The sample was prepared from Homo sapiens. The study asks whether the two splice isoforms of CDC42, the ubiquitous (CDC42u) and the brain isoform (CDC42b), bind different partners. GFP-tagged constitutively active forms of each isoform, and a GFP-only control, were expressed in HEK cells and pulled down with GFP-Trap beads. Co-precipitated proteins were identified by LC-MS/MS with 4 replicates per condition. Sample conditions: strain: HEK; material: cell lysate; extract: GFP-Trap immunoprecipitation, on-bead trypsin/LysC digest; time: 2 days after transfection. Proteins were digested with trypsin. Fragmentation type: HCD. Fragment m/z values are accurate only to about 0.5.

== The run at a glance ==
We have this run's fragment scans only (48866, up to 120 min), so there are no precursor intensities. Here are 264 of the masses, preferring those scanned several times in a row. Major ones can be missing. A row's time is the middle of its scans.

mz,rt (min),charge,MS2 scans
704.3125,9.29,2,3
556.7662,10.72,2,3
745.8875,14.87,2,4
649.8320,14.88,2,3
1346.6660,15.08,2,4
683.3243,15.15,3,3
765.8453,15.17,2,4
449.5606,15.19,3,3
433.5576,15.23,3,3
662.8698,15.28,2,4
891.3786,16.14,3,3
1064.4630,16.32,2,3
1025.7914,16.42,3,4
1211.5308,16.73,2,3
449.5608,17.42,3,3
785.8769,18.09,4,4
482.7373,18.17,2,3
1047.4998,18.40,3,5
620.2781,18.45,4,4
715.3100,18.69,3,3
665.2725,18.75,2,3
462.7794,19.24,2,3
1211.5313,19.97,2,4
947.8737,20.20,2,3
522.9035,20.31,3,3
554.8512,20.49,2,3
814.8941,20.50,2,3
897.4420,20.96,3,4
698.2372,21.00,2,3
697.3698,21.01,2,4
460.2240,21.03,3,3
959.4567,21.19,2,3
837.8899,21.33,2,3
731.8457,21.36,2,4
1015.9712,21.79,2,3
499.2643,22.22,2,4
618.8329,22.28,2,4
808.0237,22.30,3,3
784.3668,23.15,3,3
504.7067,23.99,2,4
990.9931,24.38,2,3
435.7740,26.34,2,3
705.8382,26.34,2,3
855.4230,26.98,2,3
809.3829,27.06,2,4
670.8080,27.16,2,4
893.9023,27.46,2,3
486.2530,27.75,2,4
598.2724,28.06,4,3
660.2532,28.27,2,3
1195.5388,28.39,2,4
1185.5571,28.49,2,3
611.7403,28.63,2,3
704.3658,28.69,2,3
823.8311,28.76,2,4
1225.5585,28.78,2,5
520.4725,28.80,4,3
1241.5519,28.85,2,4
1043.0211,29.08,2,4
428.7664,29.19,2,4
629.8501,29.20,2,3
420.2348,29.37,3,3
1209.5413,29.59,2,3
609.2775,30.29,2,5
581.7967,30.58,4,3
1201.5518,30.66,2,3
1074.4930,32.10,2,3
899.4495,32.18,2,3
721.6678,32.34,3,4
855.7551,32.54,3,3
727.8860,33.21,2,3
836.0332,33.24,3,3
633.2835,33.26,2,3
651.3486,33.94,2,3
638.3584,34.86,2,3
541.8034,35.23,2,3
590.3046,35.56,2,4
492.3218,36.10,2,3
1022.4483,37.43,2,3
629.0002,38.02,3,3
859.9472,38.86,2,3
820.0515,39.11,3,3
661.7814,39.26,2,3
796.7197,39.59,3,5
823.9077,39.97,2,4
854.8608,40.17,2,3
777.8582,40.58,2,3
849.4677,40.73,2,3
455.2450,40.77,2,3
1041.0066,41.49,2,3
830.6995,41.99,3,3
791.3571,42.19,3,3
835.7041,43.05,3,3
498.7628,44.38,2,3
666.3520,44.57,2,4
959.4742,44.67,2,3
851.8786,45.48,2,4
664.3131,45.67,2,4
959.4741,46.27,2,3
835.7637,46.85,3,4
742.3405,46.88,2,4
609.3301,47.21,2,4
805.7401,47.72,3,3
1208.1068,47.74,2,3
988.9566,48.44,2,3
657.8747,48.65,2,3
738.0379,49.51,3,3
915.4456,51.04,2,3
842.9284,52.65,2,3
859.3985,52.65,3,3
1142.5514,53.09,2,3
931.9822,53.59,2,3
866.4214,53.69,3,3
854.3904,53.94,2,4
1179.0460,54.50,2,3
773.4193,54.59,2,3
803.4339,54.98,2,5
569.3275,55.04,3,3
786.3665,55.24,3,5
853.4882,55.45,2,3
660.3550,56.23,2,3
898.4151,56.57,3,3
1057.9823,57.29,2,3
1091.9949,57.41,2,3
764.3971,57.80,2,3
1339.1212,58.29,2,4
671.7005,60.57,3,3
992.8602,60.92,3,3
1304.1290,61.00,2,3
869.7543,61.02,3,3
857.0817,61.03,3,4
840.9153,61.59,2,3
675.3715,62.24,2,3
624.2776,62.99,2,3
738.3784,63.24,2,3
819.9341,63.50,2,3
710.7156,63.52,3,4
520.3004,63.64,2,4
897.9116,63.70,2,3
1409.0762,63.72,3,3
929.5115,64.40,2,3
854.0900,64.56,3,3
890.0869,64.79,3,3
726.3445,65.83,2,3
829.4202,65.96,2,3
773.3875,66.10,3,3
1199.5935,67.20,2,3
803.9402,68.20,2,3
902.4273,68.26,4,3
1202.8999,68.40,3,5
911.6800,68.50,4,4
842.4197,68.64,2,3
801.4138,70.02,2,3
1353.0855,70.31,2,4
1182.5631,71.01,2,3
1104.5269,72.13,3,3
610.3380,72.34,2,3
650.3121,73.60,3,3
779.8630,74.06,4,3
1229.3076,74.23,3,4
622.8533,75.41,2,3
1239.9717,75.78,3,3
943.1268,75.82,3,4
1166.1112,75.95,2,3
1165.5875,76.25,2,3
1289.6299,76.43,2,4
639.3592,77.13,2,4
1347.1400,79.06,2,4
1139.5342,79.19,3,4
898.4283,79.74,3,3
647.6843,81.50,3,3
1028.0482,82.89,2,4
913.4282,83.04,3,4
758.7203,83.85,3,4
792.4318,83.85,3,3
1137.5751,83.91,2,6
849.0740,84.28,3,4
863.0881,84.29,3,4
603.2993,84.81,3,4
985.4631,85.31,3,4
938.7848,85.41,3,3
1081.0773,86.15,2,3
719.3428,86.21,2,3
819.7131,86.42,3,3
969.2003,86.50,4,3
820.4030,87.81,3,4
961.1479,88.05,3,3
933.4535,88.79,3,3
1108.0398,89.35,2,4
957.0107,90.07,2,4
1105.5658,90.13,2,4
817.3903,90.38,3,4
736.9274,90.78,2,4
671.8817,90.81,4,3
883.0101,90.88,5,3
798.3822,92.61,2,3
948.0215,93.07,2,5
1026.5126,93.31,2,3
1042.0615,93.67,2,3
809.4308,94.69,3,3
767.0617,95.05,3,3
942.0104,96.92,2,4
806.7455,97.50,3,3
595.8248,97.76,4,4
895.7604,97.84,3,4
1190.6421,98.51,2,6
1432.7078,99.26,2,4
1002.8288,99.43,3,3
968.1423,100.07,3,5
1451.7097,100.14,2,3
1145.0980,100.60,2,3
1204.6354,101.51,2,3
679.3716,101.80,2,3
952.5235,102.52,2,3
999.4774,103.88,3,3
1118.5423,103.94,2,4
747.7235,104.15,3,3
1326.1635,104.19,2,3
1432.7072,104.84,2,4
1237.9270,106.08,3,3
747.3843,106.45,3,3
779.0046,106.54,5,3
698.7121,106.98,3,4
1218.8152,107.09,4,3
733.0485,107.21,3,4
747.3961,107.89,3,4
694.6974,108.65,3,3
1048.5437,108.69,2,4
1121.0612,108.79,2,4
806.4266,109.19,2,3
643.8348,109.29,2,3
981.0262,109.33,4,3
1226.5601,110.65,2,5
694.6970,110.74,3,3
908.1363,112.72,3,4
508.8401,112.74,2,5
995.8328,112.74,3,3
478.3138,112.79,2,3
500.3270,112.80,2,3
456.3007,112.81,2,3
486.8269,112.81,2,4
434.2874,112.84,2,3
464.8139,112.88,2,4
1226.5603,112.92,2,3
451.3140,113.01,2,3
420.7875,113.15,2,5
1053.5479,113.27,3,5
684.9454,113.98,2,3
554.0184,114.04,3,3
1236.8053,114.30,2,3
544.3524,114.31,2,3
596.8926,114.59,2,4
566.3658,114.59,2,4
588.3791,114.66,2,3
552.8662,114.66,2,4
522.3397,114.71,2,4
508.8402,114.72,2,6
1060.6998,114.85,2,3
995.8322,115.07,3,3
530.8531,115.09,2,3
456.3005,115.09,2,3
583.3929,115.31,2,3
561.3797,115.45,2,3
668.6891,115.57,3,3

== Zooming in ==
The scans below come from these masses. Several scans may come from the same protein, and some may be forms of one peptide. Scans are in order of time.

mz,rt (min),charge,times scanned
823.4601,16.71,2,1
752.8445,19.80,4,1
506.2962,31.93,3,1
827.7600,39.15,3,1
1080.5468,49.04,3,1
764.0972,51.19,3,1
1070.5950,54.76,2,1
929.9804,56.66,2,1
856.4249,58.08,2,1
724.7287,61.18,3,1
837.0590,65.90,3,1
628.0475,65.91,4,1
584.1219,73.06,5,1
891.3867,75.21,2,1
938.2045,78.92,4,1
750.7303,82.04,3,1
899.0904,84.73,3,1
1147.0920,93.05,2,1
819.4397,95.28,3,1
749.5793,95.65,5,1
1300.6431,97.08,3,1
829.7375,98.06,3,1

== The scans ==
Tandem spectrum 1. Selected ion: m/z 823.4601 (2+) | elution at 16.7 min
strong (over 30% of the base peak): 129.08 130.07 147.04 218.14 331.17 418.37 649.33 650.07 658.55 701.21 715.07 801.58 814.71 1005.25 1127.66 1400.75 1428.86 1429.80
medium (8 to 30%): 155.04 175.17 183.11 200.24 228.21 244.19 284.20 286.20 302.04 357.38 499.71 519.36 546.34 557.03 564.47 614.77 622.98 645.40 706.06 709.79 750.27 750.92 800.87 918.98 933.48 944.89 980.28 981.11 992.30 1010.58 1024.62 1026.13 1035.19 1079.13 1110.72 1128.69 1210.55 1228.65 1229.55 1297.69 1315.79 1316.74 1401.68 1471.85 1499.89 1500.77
Fragment annotation:
- y1+, 147.04
- y2+, 218.14
- y3+, 331.17
- y4+, 418.37
- y5+, 519.36
- y9+, 933.48
- y12++, 645.40
- b2+, 228.21
- b3+, 357.38
- b10+, 1127.66
- b10++, 564.47
- b11+, 1228.65
- b12+, 1315.79
- b12++, 658.55
- b13+, 1428.86
- b13++, 715.07
- b14+, 1499.89
- y1-H2O+, 129.08
- b10-NH3+, 1110.72
- b11-H2O+, 1210.55
- b12-H2O+, 1297.69
- a14+, 1471.85
- a2+ or y2-H2O+, 200.24
- parent-H2O++, 814.71
- b10+ isotope, 1128.69
- b11+ isotope, 1229.55
- b12+ isotope, 1316.74
- b13+ isotope, 1429.80
- b14+ isotope, 1500.77
Peptide call: VKEAERDVSLTSLAK
Certainty: high

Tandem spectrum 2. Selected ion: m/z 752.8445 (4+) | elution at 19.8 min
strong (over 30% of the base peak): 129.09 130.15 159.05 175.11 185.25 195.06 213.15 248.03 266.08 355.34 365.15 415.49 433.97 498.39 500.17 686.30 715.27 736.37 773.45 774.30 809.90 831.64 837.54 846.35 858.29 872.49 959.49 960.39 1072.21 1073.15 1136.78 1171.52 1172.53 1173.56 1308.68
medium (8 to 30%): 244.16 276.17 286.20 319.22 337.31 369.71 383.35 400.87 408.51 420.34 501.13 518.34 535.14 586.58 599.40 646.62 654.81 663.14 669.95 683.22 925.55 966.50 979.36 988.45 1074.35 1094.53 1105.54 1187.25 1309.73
Fragment annotation:
- y1+, 175.11
- y5+, 599.40
- y6+, 686.30
- y7+, 773.45
- y8+, 872.49
- y9+, 959.49
- y11+, 1171.52
- y12+, 1308.68
- y12++, 654.81
- y20++, 1072.21
- y20+++, 715.27
- b2+, 195.06
- b3+, 266.08
- b4+, 365.15
- b5+, 500.17
- b6++, 319.22
- b7++, 369.71
- y2-H2O+, 244.16
- b5+ isotope, 501.13
- y7+ isotope, 774.30
- y11+ isotope, 1172.53
- y12+ isotope, 1309.73
Peptide call: HGAVC[+31.9898]HTGAPDATLHTVHPDSVSSSYSSR
Certainty: low

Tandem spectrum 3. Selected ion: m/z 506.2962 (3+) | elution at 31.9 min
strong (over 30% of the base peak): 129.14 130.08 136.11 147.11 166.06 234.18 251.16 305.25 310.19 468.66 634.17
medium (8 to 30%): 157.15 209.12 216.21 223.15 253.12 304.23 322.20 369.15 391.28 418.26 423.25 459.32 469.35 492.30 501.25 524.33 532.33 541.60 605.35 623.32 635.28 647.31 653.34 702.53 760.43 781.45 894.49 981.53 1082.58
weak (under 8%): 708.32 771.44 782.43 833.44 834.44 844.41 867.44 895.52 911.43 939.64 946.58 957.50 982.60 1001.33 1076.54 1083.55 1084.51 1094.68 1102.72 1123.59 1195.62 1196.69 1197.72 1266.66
Fragment annotation:
- y1+, 147.11
- y2+, 310.19
- y3+, 423.25
- y4+, 524.33
- y5+, 653.34
- y6+, 781.45
- y6++, 391.28
- y7+, 894.49
- y8+, 981.53
- y9+, 1082.58
- y10+, 1195.62
- y11+, 1266.66
- y11++, 634.17
- y12++, 702.53
- y12+++, 468.66
- b2+, 251.16
- b3+, 322.20
- b6+, 623.32
- b7++, 369.15
- b10+, 1094.68
- y1-H2O+, 129.14
- b3-H2O+, 304.23
- b4-NH3+, 418.26
- b6-H2O+, 605.35
- a2+, 223.15
- imm(Y), 136.11
- y6+ isotope, 782.43
- y7+ isotope, 895.52
- y8+ isotope, 982.60
- y9+ isotope, 1083.55
- y10+ isotope, 1196.69
Peptide call: IHALTSLKETLYK
Certainty: high

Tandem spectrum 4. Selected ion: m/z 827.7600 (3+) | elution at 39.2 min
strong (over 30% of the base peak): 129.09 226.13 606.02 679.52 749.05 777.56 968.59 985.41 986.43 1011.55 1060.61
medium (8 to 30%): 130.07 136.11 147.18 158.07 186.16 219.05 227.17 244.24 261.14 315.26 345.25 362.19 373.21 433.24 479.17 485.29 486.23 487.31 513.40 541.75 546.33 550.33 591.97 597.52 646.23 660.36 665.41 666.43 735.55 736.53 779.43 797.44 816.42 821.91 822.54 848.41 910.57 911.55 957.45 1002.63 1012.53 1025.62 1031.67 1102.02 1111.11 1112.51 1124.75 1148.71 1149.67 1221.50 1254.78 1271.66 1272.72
Fragment annotation:
- y1+, 147.18
- y2+, 261.14
- y3+, 362.19
- y4+, 433.24
- y5+, 546.33
- y6+, 660.36
- y7+, 797.44
- y8+, 910.57
- y9+, 1011.55
- y10+, 1124.75
- y11+, 1271.66
- y13++, 749.05
- y17++, 1002.63
- y19++, 1148.71
- b2+, 186.16
- b3+, 315.26
- b7+, 848.41
- b8+, 985.41
- b9++, 541.75
- b10++, 606.02
- b11++, 679.52
- b15++, 911.55
- b16++, 968.59
- b18++, 1060.61
- b19++, 1111.11
- y1-H2O+, 129.09
- b13-H2O++, 777.56
- b19-H2O++, 1102.02
- a2+, 158.07
- a8+, 957.45
- y7-H2O+ or b20+++, 779.43
- parent-H2O+++, 821.91
- imm(Y), 136.11
- b8+ isotope, 986.43
- y9+ isotope, 1012.53
- y11+ isotope, 1272.72
Peptide call: NAEYVRDHPQFLTLHNLATNK
Certainty: high

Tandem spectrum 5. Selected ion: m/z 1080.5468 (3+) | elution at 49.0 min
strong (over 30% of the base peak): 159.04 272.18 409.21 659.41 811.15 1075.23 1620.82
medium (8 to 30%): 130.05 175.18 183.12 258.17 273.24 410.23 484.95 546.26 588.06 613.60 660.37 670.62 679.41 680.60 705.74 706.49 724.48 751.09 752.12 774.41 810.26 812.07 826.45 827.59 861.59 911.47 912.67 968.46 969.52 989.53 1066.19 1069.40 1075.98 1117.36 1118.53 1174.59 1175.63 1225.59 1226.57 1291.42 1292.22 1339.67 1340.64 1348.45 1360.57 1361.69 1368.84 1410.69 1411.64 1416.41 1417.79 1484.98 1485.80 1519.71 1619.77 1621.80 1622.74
Fragment annotation: no ion series assigned
Peptide call: no confident match

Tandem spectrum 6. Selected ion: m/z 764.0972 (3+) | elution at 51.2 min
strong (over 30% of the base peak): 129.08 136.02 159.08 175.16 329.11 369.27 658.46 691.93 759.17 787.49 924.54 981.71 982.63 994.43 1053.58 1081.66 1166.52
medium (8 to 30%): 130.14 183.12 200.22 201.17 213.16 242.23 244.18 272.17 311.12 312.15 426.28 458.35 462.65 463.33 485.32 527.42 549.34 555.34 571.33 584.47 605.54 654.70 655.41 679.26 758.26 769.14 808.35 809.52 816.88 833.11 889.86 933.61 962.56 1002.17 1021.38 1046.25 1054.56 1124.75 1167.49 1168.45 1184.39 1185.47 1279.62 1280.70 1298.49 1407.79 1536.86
Fragment annotation:
- y1+, 175.16
- y4+, 458.35
- y5+, 571.33
- y6+, 658.46
- y7+, 787.49
- y8+, 924.54
- y9+, 1053.58
- y9++, 527.42
- y10+, 1166.52
- y11+, 1279.62
- y12+, 1407.79
- y13+, 1536.86
- y13++, 769.14
- y14++, 833.11
- y15++, 889.86
- y17++, 981.71
- y17+++, 654.70
- y18++, 1046.25
- y19++, 1081.66
- b2+, 200.22
- b3+, 329.11
- b4+, 426.28
- b10+, 1124.75
- b14++, 816.88
- b18++, 1002.17
- b2-NH3+, 183.12
- b3-H2O+, 311.12
- a5+, 485.32
- parent-H2O+++, 758.26
- y9+ isotope, 1054.56
- y10+ isotope, 1167.49
- y11+ isotope, 1280.70
Peptide call: KAEPSLKEQILEHESLGLLR
Certainty: high

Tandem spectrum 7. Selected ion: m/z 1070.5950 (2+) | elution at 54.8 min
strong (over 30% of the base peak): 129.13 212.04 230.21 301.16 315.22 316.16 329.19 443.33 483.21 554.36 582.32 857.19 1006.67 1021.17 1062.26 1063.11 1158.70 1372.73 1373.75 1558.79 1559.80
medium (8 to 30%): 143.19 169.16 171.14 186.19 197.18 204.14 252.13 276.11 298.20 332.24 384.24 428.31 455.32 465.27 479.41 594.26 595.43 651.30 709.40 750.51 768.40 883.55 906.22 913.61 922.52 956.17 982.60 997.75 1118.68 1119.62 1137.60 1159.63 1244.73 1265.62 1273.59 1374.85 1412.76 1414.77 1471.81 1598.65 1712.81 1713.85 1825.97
Fragment annotation:
- y3+, 315.22
- y4+, 443.33
- y10+, 1158.70
- y11+, 1273.59
- y12+, 1372.73
- y13+, 1471.81
- y14+, 1558.79
- y19++, 1021.17
- b2+, 197.18
- b3+, 298.20
- b5+, 483.21
- b6+, 582.32
- b8+, 768.40
- b10+, 982.60
- b17+, 1825.97
- b19++, 997.75
- y1-H2O+, 129.13
- b5-H2O+, 465.27
- b7-H2O+, 651.30
- b8-H2O+, 750.51
- a2+, 169.16
- a5+, 455.32
- a6+ or y5-H2O+, 554.36
- y10+ isotope, 1159.63
- y12+ isotope, 1373.75
- y14+ isotope, 1559.80
Peptide call: VPTANVSVVDLTCRLEKPAK
Certainty: fairly high

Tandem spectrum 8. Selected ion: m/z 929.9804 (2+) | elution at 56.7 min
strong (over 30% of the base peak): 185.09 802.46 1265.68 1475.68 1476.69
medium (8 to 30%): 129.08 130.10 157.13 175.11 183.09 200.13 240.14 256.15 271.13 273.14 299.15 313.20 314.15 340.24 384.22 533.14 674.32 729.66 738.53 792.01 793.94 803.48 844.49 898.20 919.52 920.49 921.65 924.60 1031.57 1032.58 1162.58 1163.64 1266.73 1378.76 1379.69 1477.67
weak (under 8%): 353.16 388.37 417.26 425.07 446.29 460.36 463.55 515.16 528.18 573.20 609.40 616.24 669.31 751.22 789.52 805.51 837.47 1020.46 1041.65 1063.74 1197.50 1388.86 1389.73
Fragment annotation:
- y1+, 175.11
- y4+, 446.29
- y8+, 802.46
- y10+, 1031.57
- y11+, 1162.58
- y12+, 1265.68
- y13+, 1378.76
- y14+, 1475.68
- y14++, 738.53
- b2+, 185.09
- b3+, 256.15
- b4+, 384.22
- y2-NH3+, 271.13
- y5-H2O+, 515.16
- a7+, 669.31
- a2+ or y1-H2O+, 157.13
- y8+ isotope, 803.48
- y10+ isotope, 1032.58
- y11+ isotope, 1163.64
- y12+ isotope, 1266.73
- y13+ isotope, 1379.69
- y14+ isotope, 1476.69
Peptide call: LAAQPLCMTQPTASGTLR
Certainty: fairly high

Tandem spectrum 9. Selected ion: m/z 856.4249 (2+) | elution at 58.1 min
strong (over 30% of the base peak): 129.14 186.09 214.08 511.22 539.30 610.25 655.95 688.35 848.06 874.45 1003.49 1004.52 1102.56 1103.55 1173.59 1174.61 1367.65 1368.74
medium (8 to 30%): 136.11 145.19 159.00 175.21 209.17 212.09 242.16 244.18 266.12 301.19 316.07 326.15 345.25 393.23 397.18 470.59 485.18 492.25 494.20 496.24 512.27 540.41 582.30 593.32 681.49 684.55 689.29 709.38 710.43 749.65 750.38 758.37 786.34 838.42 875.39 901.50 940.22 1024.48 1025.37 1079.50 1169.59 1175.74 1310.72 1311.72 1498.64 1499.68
Fragment annotation:
- y1+, 175.21
- y3+, 393.23
- y4+, 492.25
- y6+, 688.35
- y7+, 874.45
- y8+, 1003.49
- y9+, 1102.56
- y10+, 1173.59
- y11+, 1310.72
- y11++, 655.95
- y12+, 1367.65
- y12++, 684.55
- y13+, 1498.64
- b2+, 214.08
- b3+, 345.25
- b5+, 539.30
- b6+, 610.25
- b7+, 709.38
- b8+, 838.42
- b9+, 1024.48
- y2-H2O+, 244.18
- b6-NH3+, 593.32
- a2+, 186.09
- a5+, 511.22
- a6+, 582.30
- imm(W), 159.00
- b5+ isotope, 540.41
- y6+ isotope, 689.29
- b7+ isotope, 710.43
- y7+ isotope, 875.39
- y8+ isotope, 1004.52
- b9+ isotope, 1025.37
- y9+ isotope, 1103.55
- y10+ isotope, 1174.61
- y11+ isotope, 1311.72
- y12+ isotope, 1368.74
- y13+ isotope, 1499.68
Peptide call: NVMGHAVEWPVVMSR
Certainty: high

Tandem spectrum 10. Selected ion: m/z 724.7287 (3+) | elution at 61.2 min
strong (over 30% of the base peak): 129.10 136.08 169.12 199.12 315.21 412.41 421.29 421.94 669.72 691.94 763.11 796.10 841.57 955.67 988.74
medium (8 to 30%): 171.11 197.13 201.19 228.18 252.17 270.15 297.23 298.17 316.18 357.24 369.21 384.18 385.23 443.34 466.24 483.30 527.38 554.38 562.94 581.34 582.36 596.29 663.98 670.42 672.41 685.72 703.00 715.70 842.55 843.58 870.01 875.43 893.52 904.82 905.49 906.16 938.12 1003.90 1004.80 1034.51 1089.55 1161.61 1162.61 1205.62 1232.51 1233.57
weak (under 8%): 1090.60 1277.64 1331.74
Fragment annotation:
- y3+, 315.21
- y4+, 443.34
- y7+, 841.57
- y7++, 421.29
- y12++, 703.00
- y14++, 796.10
- y17++, 938.12
- y18++, 988.74
- y19+++, 691.94
- b2+, 197.13
- b3+, 298.17
- b4+, 369.21
- b5+, 483.30
- b6+, 582.36
- b13+, 1331.74
- y1-H2O+, 129.10
- y2-NH3+, 201.19
- y3-H2O+, 297.23
- y16-H2O++, 893.52
- b5-NH3+, 466.24
- b19-H2O++, 1004.80
- a2+, 169.12
- a3+, 270.15
- y5-H2O+ or a6+, 554.38
- y7+ isotope, 842.55
Peptide call: VPTANVSVVDLTC[+31.9898]RLEKPAK
Certainty: very low

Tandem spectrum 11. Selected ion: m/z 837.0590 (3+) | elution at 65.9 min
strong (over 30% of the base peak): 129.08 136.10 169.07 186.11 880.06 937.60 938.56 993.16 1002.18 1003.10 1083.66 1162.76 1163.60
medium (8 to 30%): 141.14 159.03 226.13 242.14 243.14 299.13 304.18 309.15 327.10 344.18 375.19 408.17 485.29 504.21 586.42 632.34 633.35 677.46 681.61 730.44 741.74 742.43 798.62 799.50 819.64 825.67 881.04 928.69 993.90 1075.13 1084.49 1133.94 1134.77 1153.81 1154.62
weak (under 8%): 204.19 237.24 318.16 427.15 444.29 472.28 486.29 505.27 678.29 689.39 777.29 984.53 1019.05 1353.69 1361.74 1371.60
Fragment annotation:
- y2+, 204.19
- y3+, 318.16
- y4+, 375.19
- y5+, 504.21
- y6+, 632.34
- y12+, 1353.69
- y12++, 677.46
- y13++, 741.74
- y14++, 798.62
- y15++, 880.06
- y16++, 937.60
- y17++, 1002.18
- y18++, 1083.66
- y19++, 1133.94
- y20++, 1162.76
- b2+, 186.11
- b3+, 243.14
- b4+, 344.18
- y1-H2O+, 129.08
- y7-NH3+, 730.44
- y16-H2O++, 928.69
- y17-H2O++, 993.16
- b2-NH3+, 169.07
- b3-NH3+, 226.13
- b4-NH3+, 327.10
- b20++ or y20-H2O++, 1153.81
- imm(Y), 136.10
- y6+ isotope, 633.35
Peptide call: GQGTYEDYLEGFRVFDKEGNGK
Certainty: high

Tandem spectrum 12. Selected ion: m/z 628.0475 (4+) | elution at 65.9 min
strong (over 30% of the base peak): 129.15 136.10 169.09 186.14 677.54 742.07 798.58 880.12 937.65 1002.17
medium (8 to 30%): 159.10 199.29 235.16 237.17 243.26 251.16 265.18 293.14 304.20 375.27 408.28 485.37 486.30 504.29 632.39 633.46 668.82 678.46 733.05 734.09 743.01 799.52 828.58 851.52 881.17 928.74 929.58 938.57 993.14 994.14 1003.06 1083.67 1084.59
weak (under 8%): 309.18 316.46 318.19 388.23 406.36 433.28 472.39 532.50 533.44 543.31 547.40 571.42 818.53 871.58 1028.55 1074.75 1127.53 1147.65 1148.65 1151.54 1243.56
The same neutral mass as scan 11, in a different charge state and at about the same time. Shared peaks include scan 11's y6+, y12++, y13++, y14++, y15++, y16++, y17++ and y18++.
Fragment annotation:
- y3+, 318.19
- y4+, 375.27
- y5+, 504.29
- y6+, 632.39
- y11+++, 433.28
- y12++, 677.54
- y13++, 742.07
- y14++, 798.58
- y15++, 880.12
- y16++, 937.65
- y17++, 1002.17
- y18++, 1083.67
- b2+, 186.14
- b3+, 243.26
- y1-H2O+, 129.15
- y16-H2O++, 928.74
- y17-H2O++, 993.14
- y18-H2O++, 1074.75
- b2-NH3+, 169.09
- imm(Y), 136.10
- y6+ isotope, 633.46
Peptide call: GQGTYEDYLEGFRVFDKEGNGK
Certainty: high

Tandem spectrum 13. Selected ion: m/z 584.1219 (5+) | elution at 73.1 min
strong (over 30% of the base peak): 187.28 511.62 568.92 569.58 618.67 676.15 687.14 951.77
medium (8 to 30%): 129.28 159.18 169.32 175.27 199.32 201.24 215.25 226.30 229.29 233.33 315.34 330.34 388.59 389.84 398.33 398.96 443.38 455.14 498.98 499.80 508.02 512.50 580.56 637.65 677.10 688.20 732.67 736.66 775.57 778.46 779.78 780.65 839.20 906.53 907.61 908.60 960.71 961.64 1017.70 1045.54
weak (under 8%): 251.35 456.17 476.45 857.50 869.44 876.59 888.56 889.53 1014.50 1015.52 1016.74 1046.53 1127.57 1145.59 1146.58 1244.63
Fragment annotation:
- y3+, 315.34
- y4+, 443.38
- y9+, 1045.54
- y11++, 637.65
- y12++, 687.14
- y13++, 736.66
- y14++, 779.78
- b2+, 215.25
- b8+, 876.59
- b11+, 1145.59
- b11-H2O+, 1127.57
- a2+, 187.28
- y9+ isotope, 1046.53
Peptide call: LTGMAFRVPTANVSVVDLTCRLEKPAK
Certainty: fairly high

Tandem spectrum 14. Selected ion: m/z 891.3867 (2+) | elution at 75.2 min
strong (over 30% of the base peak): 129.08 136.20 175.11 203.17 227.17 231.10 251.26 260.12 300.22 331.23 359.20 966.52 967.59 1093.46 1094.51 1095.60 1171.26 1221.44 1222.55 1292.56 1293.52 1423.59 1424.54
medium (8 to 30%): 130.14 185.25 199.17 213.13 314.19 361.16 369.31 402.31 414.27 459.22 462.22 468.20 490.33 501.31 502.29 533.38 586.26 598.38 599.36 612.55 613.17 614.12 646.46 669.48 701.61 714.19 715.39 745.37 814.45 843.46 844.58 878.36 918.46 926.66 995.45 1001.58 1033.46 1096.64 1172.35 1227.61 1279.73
Fragment annotation:
- y3+, 402.31
- y10+, 1093.46
- y11+, 1221.44
- y12+, 1292.56
- y13+, 1423.59
- b2+, 203.17
- b3+, 260.12
- b4+, 359.20
- b5+, 490.33
- y6-H2O+, 745.37
- a4+, 331.23
- a5+, 462.22
- a10+, 878.36
- y1+ or a2+, 175.11
- y10+ isotope, 1094.51
- y11+ isotope, 1222.55
- y12+ isotope, 1293.52
- y13+ isotope, 1424.54
Peptide call: MAGVMAQCGGLE[-18.0106]CM[+15.9949]LNR
Certainty: very low

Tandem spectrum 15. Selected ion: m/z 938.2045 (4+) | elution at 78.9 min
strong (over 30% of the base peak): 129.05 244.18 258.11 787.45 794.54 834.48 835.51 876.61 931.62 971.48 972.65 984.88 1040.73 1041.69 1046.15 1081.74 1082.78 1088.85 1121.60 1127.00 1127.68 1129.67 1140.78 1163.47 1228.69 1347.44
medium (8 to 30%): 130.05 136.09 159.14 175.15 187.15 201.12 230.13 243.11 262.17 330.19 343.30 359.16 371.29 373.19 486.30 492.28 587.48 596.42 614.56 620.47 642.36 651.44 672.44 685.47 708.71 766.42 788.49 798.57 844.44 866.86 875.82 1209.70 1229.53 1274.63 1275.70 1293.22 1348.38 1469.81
Fragment annotation:
- y1+, 175.15
- y2+, 262.17
- y4+, 492.28
- y5+, 620.47
- y7+, 834.48
- y8+, 971.48
- y14++, 794.54
- y18++, 1040.73
- y20++, 1140.78
- y26+++, 984.88
- y28+++, 1046.15
- y29+++, 1088.85
- y30+++, 1127.00
- b2+, 129.05
- b3+, 258.11
- b4+, 371.29
- b5+, 486.30
- b7+, 685.47
- b14+, 1469.81
- b16++, 835.51
- b20++, 1081.74
- b27+++, 972.65
- b32+++, 1163.47
- y3-H2O+, 373.19
- a3+, 230.13
- b7++ or a4+, 343.30
- b8+ or y21+++, 798.57
- imm(Y), 136.09
Peptide call: AGELDQALGRPFTLSISNQYGDDEVTHTLQTESR isolated at M+1
Certainty: very low
Competing matches: AGELDQALGRPFTLSISNQYGDDEVTHTLQ(+0.98)TESR [very low]; AGELDQALGRPFTLSISN(+0.98)QYGDDEVTHTLQTESR [very low]; AGELDQALGRPFTLSISNQ(+0.98)YGDDEVTHTLQTESR [very low]

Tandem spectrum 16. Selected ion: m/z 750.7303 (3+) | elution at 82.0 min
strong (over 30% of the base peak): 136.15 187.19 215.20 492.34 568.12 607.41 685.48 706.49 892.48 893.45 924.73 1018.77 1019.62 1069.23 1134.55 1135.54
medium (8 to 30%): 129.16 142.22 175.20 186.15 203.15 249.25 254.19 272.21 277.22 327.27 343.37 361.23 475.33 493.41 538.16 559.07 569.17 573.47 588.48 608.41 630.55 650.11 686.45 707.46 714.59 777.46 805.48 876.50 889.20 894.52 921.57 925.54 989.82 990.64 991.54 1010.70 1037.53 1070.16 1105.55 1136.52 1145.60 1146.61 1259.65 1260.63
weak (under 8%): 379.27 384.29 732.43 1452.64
Compared with scan 13, this peptide measures about 666.40 Da lighter. Recurring here: that scan's b2+, b8+ and b11+. Shifted by that mass: that scan's y9+ to 379.27 (y3+ here).
Fragment annotation:
- y1+, 175.20
- y3+, 379.27
- y4+, 492.34
- y5+, 607.41
- y6+, 706.49
- y7+, 805.48
- y8+, 892.48
- y9+, 991.54
- y10+, 1105.55
- y16++, 889.20
- y17++, 924.73
- y19++, 1018.77
- y20++, 1069.23
- b2+, 215.20
- b3+, 272.21
- b7+, 777.46
- b8+, 876.50
- b11+, 1145.60
- b11++, 573.47
- b12+, 1259.65
- y3-H2O+, 361.23
- y4-NH3+, 475.33
- b3-H2O+, 254.19
- b14-H2O++, 714.59
- a2+, 187.19
- b10++ or y15-H2O+++, 538.16
- b12++ or y12-H2O++, 630.55
- y5+ isotope, 608.41
- y6+ isotope, 707.46
- y8+ isotope, 893.45
- b12+ isotope, 1260.63
Peptide call: LTGMAFRVPTANVSVVDLTCR
Certainty: fairly high

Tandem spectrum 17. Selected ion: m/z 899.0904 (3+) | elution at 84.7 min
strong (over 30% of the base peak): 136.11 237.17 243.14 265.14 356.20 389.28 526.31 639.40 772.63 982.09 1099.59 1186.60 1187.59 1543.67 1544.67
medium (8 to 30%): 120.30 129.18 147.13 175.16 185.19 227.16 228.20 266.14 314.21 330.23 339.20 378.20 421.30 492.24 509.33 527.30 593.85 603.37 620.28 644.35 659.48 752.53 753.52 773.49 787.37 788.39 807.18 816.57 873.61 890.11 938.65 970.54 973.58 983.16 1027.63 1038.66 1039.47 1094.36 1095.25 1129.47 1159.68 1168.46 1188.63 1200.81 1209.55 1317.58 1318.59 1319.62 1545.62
Fragment annotation:
- y1+, 175.16
- y3+, 389.28
- y4+, 526.31
- y5+, 639.40
- y6+, 752.53
- y8+, 970.54
- y9+, 1099.59
- y10+, 1186.60
- y10++, 593.85
- y11+, 1317.58
- y11++, 659.48
- y13+, 1543.67
- y13++, 772.63
- y16++, 938.65
- y17++, 982.09
- y18++, 1038.66
- y20++, 1159.68
- b2+, 265.14
- b3+, 378.20
- b4+, 492.24
- b5+, 620.28
- y4-NH3+, 509.33
- b5-NH3+, 603.37
- a2+, 237.17
- imm(Y), 136.11
- y4+ isotope, 527.30
- y10+ isotope, 1187.59
- y11+ isotope, 1318.59
- y13+ isotope, 1544.67
Peptide call: TYINQLSMNSPEMSECDILHTLR
Certainty: fairly high

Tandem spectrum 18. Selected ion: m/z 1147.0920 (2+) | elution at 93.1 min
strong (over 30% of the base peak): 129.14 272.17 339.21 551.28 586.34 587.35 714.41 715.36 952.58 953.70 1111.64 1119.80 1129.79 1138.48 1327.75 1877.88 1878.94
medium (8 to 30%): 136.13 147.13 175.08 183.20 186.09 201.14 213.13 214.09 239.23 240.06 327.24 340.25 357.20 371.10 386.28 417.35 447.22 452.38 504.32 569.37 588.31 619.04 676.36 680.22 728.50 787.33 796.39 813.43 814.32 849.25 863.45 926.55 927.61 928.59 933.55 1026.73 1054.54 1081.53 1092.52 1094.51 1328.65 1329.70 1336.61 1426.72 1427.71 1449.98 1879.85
Fragment annotation:
- y1+, 175.08
- y2+, 272.17
- y8+, 933.55
- b2-H2O+, 239.23
- b2-NH3+, 240.06
- y3+ or b3+, 386.28
- parent-H2O++, 1138.48
Peptide call: QKEVQMNFLNQLTSVFNPR
Certainty: fairly high

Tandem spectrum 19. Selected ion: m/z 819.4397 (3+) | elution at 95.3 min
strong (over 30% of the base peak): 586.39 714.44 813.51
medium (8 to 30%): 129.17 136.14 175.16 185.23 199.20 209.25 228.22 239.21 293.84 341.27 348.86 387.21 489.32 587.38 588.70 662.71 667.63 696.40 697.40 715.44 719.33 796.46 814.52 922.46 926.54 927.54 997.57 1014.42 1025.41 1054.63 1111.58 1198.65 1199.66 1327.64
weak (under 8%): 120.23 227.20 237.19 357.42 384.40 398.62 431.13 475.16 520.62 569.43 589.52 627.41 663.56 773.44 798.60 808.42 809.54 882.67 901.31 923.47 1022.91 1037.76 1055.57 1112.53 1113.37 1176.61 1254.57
Fragment annotation: no ion series assigned
Peptide call: no peptide assigned

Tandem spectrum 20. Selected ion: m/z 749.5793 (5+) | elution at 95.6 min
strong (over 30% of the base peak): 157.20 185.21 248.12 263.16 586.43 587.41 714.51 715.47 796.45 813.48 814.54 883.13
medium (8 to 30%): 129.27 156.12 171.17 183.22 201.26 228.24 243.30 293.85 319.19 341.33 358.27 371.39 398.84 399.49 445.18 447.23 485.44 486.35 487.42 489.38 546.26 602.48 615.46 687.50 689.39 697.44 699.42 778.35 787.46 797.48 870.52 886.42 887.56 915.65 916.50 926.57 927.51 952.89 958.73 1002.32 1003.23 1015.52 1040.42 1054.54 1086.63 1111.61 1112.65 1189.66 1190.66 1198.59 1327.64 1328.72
Fragment annotation:
- y4+, 487.42
- y5+, 615.46
- y8+, 870.52
- y10+, 1086.63
- y11+, 1189.66
- y13++, 687.50
- y23+++, 778.35
- y26+++, 883.13
- b2+, 185.21
- a2+, 157.20
- y28+++ or b28+++, 958.73
- y11+ isotope, 1190.66
Peptide call: LADDVDLEQVANETHGHVGADLAALCSEAALQAIRK
Certainty: fairly high

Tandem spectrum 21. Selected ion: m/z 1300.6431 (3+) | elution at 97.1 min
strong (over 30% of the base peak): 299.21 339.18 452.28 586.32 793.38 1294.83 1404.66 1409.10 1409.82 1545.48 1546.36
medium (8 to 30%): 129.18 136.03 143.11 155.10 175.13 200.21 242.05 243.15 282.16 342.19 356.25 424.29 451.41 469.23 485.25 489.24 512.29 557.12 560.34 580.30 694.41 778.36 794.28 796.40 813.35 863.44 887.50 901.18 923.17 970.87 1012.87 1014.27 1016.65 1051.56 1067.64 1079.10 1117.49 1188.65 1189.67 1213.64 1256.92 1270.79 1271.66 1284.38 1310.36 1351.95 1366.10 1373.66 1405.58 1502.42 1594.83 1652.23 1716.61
Fragment annotation:
- y1+, 175.13
- y3+, 489.24
- y4+, 560.34
- y7+, 887.50
- y9+, 1117.49
- y10+, 1188.65
- y12+, 1404.66
- y17++, 970.87
- y24++, 1351.95
- y25++, 1409.10
- y27++, 1545.48
- y28++, 1594.83
- y29++, 1652.23
- b2+, 200.21
- b3+, 299.21
- b4+, 356.25
- b5+, 469.23
- b3-NH3+, 282.16
- b4-NH3+, 339.18
- b5-NH3+, 452.28
- b6-NH3+, 580.30
- b7-NH3+, 694.41
- b8-NH3+ or b14-H2O++, 793.38
- imm(Y), 136.03
- y10+ isotope, 1189.67
- y12+ isotope, 1405.58
Peptide call: QAVGIQNVSWNYDQSAVVATLHLSEATENNVAWQR isolated at M+1
Certainty: medium
Competing matches: QAVGIQNVSWNYDQ(+0.98)SAVVATLHLSEATENNVAWQR [very low]

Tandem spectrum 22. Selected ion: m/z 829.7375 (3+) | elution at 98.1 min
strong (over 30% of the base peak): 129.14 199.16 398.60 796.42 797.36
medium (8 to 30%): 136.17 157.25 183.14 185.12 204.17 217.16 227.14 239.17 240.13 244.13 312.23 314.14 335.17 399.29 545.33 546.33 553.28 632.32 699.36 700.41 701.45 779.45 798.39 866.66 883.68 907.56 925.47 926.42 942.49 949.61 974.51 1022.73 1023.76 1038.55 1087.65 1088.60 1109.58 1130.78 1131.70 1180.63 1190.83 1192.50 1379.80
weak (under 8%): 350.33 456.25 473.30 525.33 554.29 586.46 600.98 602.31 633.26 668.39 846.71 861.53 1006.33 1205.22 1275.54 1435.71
Fragment annotation:
- y2+, 204.17
- y3+, 335.17
- y5+, 545.33
- y6+, 632.32
- y7+, 779.45
- y8+, 942.49
- y10+, 1192.50
- y17++, 949.61
- y19++, 1087.65
- b2+, 227.14
- b3+, 314.14
- y1-H2O+, 129.14
- y8-NH3+, 925.47
- y9-NH3+, 1038.55
- a2+, 199.16
- imm(Y), 136.17
- y5+ isotope, 546.33
- y6+ isotope, 633.26
- y8-NH3+ isotope, 926.42
Peptide call: LLSEFSSCLADQ[+0.9840]HLYFSPLMGK
Certainty: low
Competing matches: LLSEFSSCLADQHLYFSPLMGK isolated at M+1 [very low]

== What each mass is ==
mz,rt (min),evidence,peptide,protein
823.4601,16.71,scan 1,VKEAERDVSLTSLAK,GEMIN4
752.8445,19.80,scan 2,HGAVC[+31.9898]HTGAPDATLHTVHPDSVSSSYSSR (only a guess),"SEC16A, if the peptide is right"
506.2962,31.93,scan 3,IHALTSLKETLYK,ATR
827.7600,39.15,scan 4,NAEYVRDHPQFLTLHNLATNK,FASTKD1
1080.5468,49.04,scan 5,not assigned,-
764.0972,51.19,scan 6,KAEPSLKEQILEHESLGLLR,ATR
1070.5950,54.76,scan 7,VPTANVSVVDLTCRLEKPAK,GAPDH
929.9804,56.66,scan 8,LAAQPLCMTQPTASGTLR,RTKN
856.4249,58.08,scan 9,NVMGHAVEWPVVMSR,ATR
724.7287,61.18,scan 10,VPTANVSVVDLTC[+31.9898]RLEKPAK (only a guess),"GAPDH, if the peptide is right"
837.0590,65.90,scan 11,GQGTYEDYLEGFRVFDKEGNGK,MYL6B
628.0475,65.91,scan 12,GQGTYEDYLEGFRVFDKEGNGK,MYL6B
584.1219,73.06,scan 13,LTGMAFRVPTANVSVVDLTCRLEKPAK,GAPDH
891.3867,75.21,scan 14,MAGVMAQCGGLE[-18.0106]CM[+15.9949]LNR (only a guess),"UBR4, if the peptide is right"
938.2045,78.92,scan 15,AGELDQALGRPFTLSISNQYGDDEVTHTLQTESR isolated at M+1 (only a guess),"RTKN, if the peptide is right"
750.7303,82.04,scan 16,LTGMAFRVPTANVSVVDLTCR,GAPDH
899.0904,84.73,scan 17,TYINQLSMNSPEMSECDILHTLR,UBR4
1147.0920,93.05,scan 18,QKEVQMNFLNQLTSVFNPR,UBR4
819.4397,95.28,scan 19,not assigned,-
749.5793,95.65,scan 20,LADDVDLEQVANETHGHVGADLAALCSEAALQAIRK,VCP
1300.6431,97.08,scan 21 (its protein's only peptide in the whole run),QAVGIQNVSWNYDQSAVVATLHLSEATENNVAWQR isolated at M+1 (uncertain),"COQ6, if the peptide is right (rests on one peptide)"
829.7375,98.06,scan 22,LLSEFSSCLADQ[+0.9840]HLYFSPLMGK (only a guess),"FASTKD1, if the peptide is right"

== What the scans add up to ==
- Scans 3, 6 and 9: 3 peptides of Serine/threonine-protein kinase ATR (ATR, Q13535). These scans cover residues 163-177, 1301-1313 and 1697-1716 of its 2644 residues.
- Scans 7, 13 and 16: 3 peptides of Glyceraldehyde-3-phosphate dehydrogenase (GAPDH, P04406). These scans cover residues 228-254 of its 335 residues. Scan 10 may belong here too.
- Scans 17 and 18: 2 peptides of E3 ubiquitin-protein ligase UBR4 (UBR4, Q5T4S7). These scans cover residues 186-204 and 1018-1040 of its 5183 residues. Scan 14 may belong here too.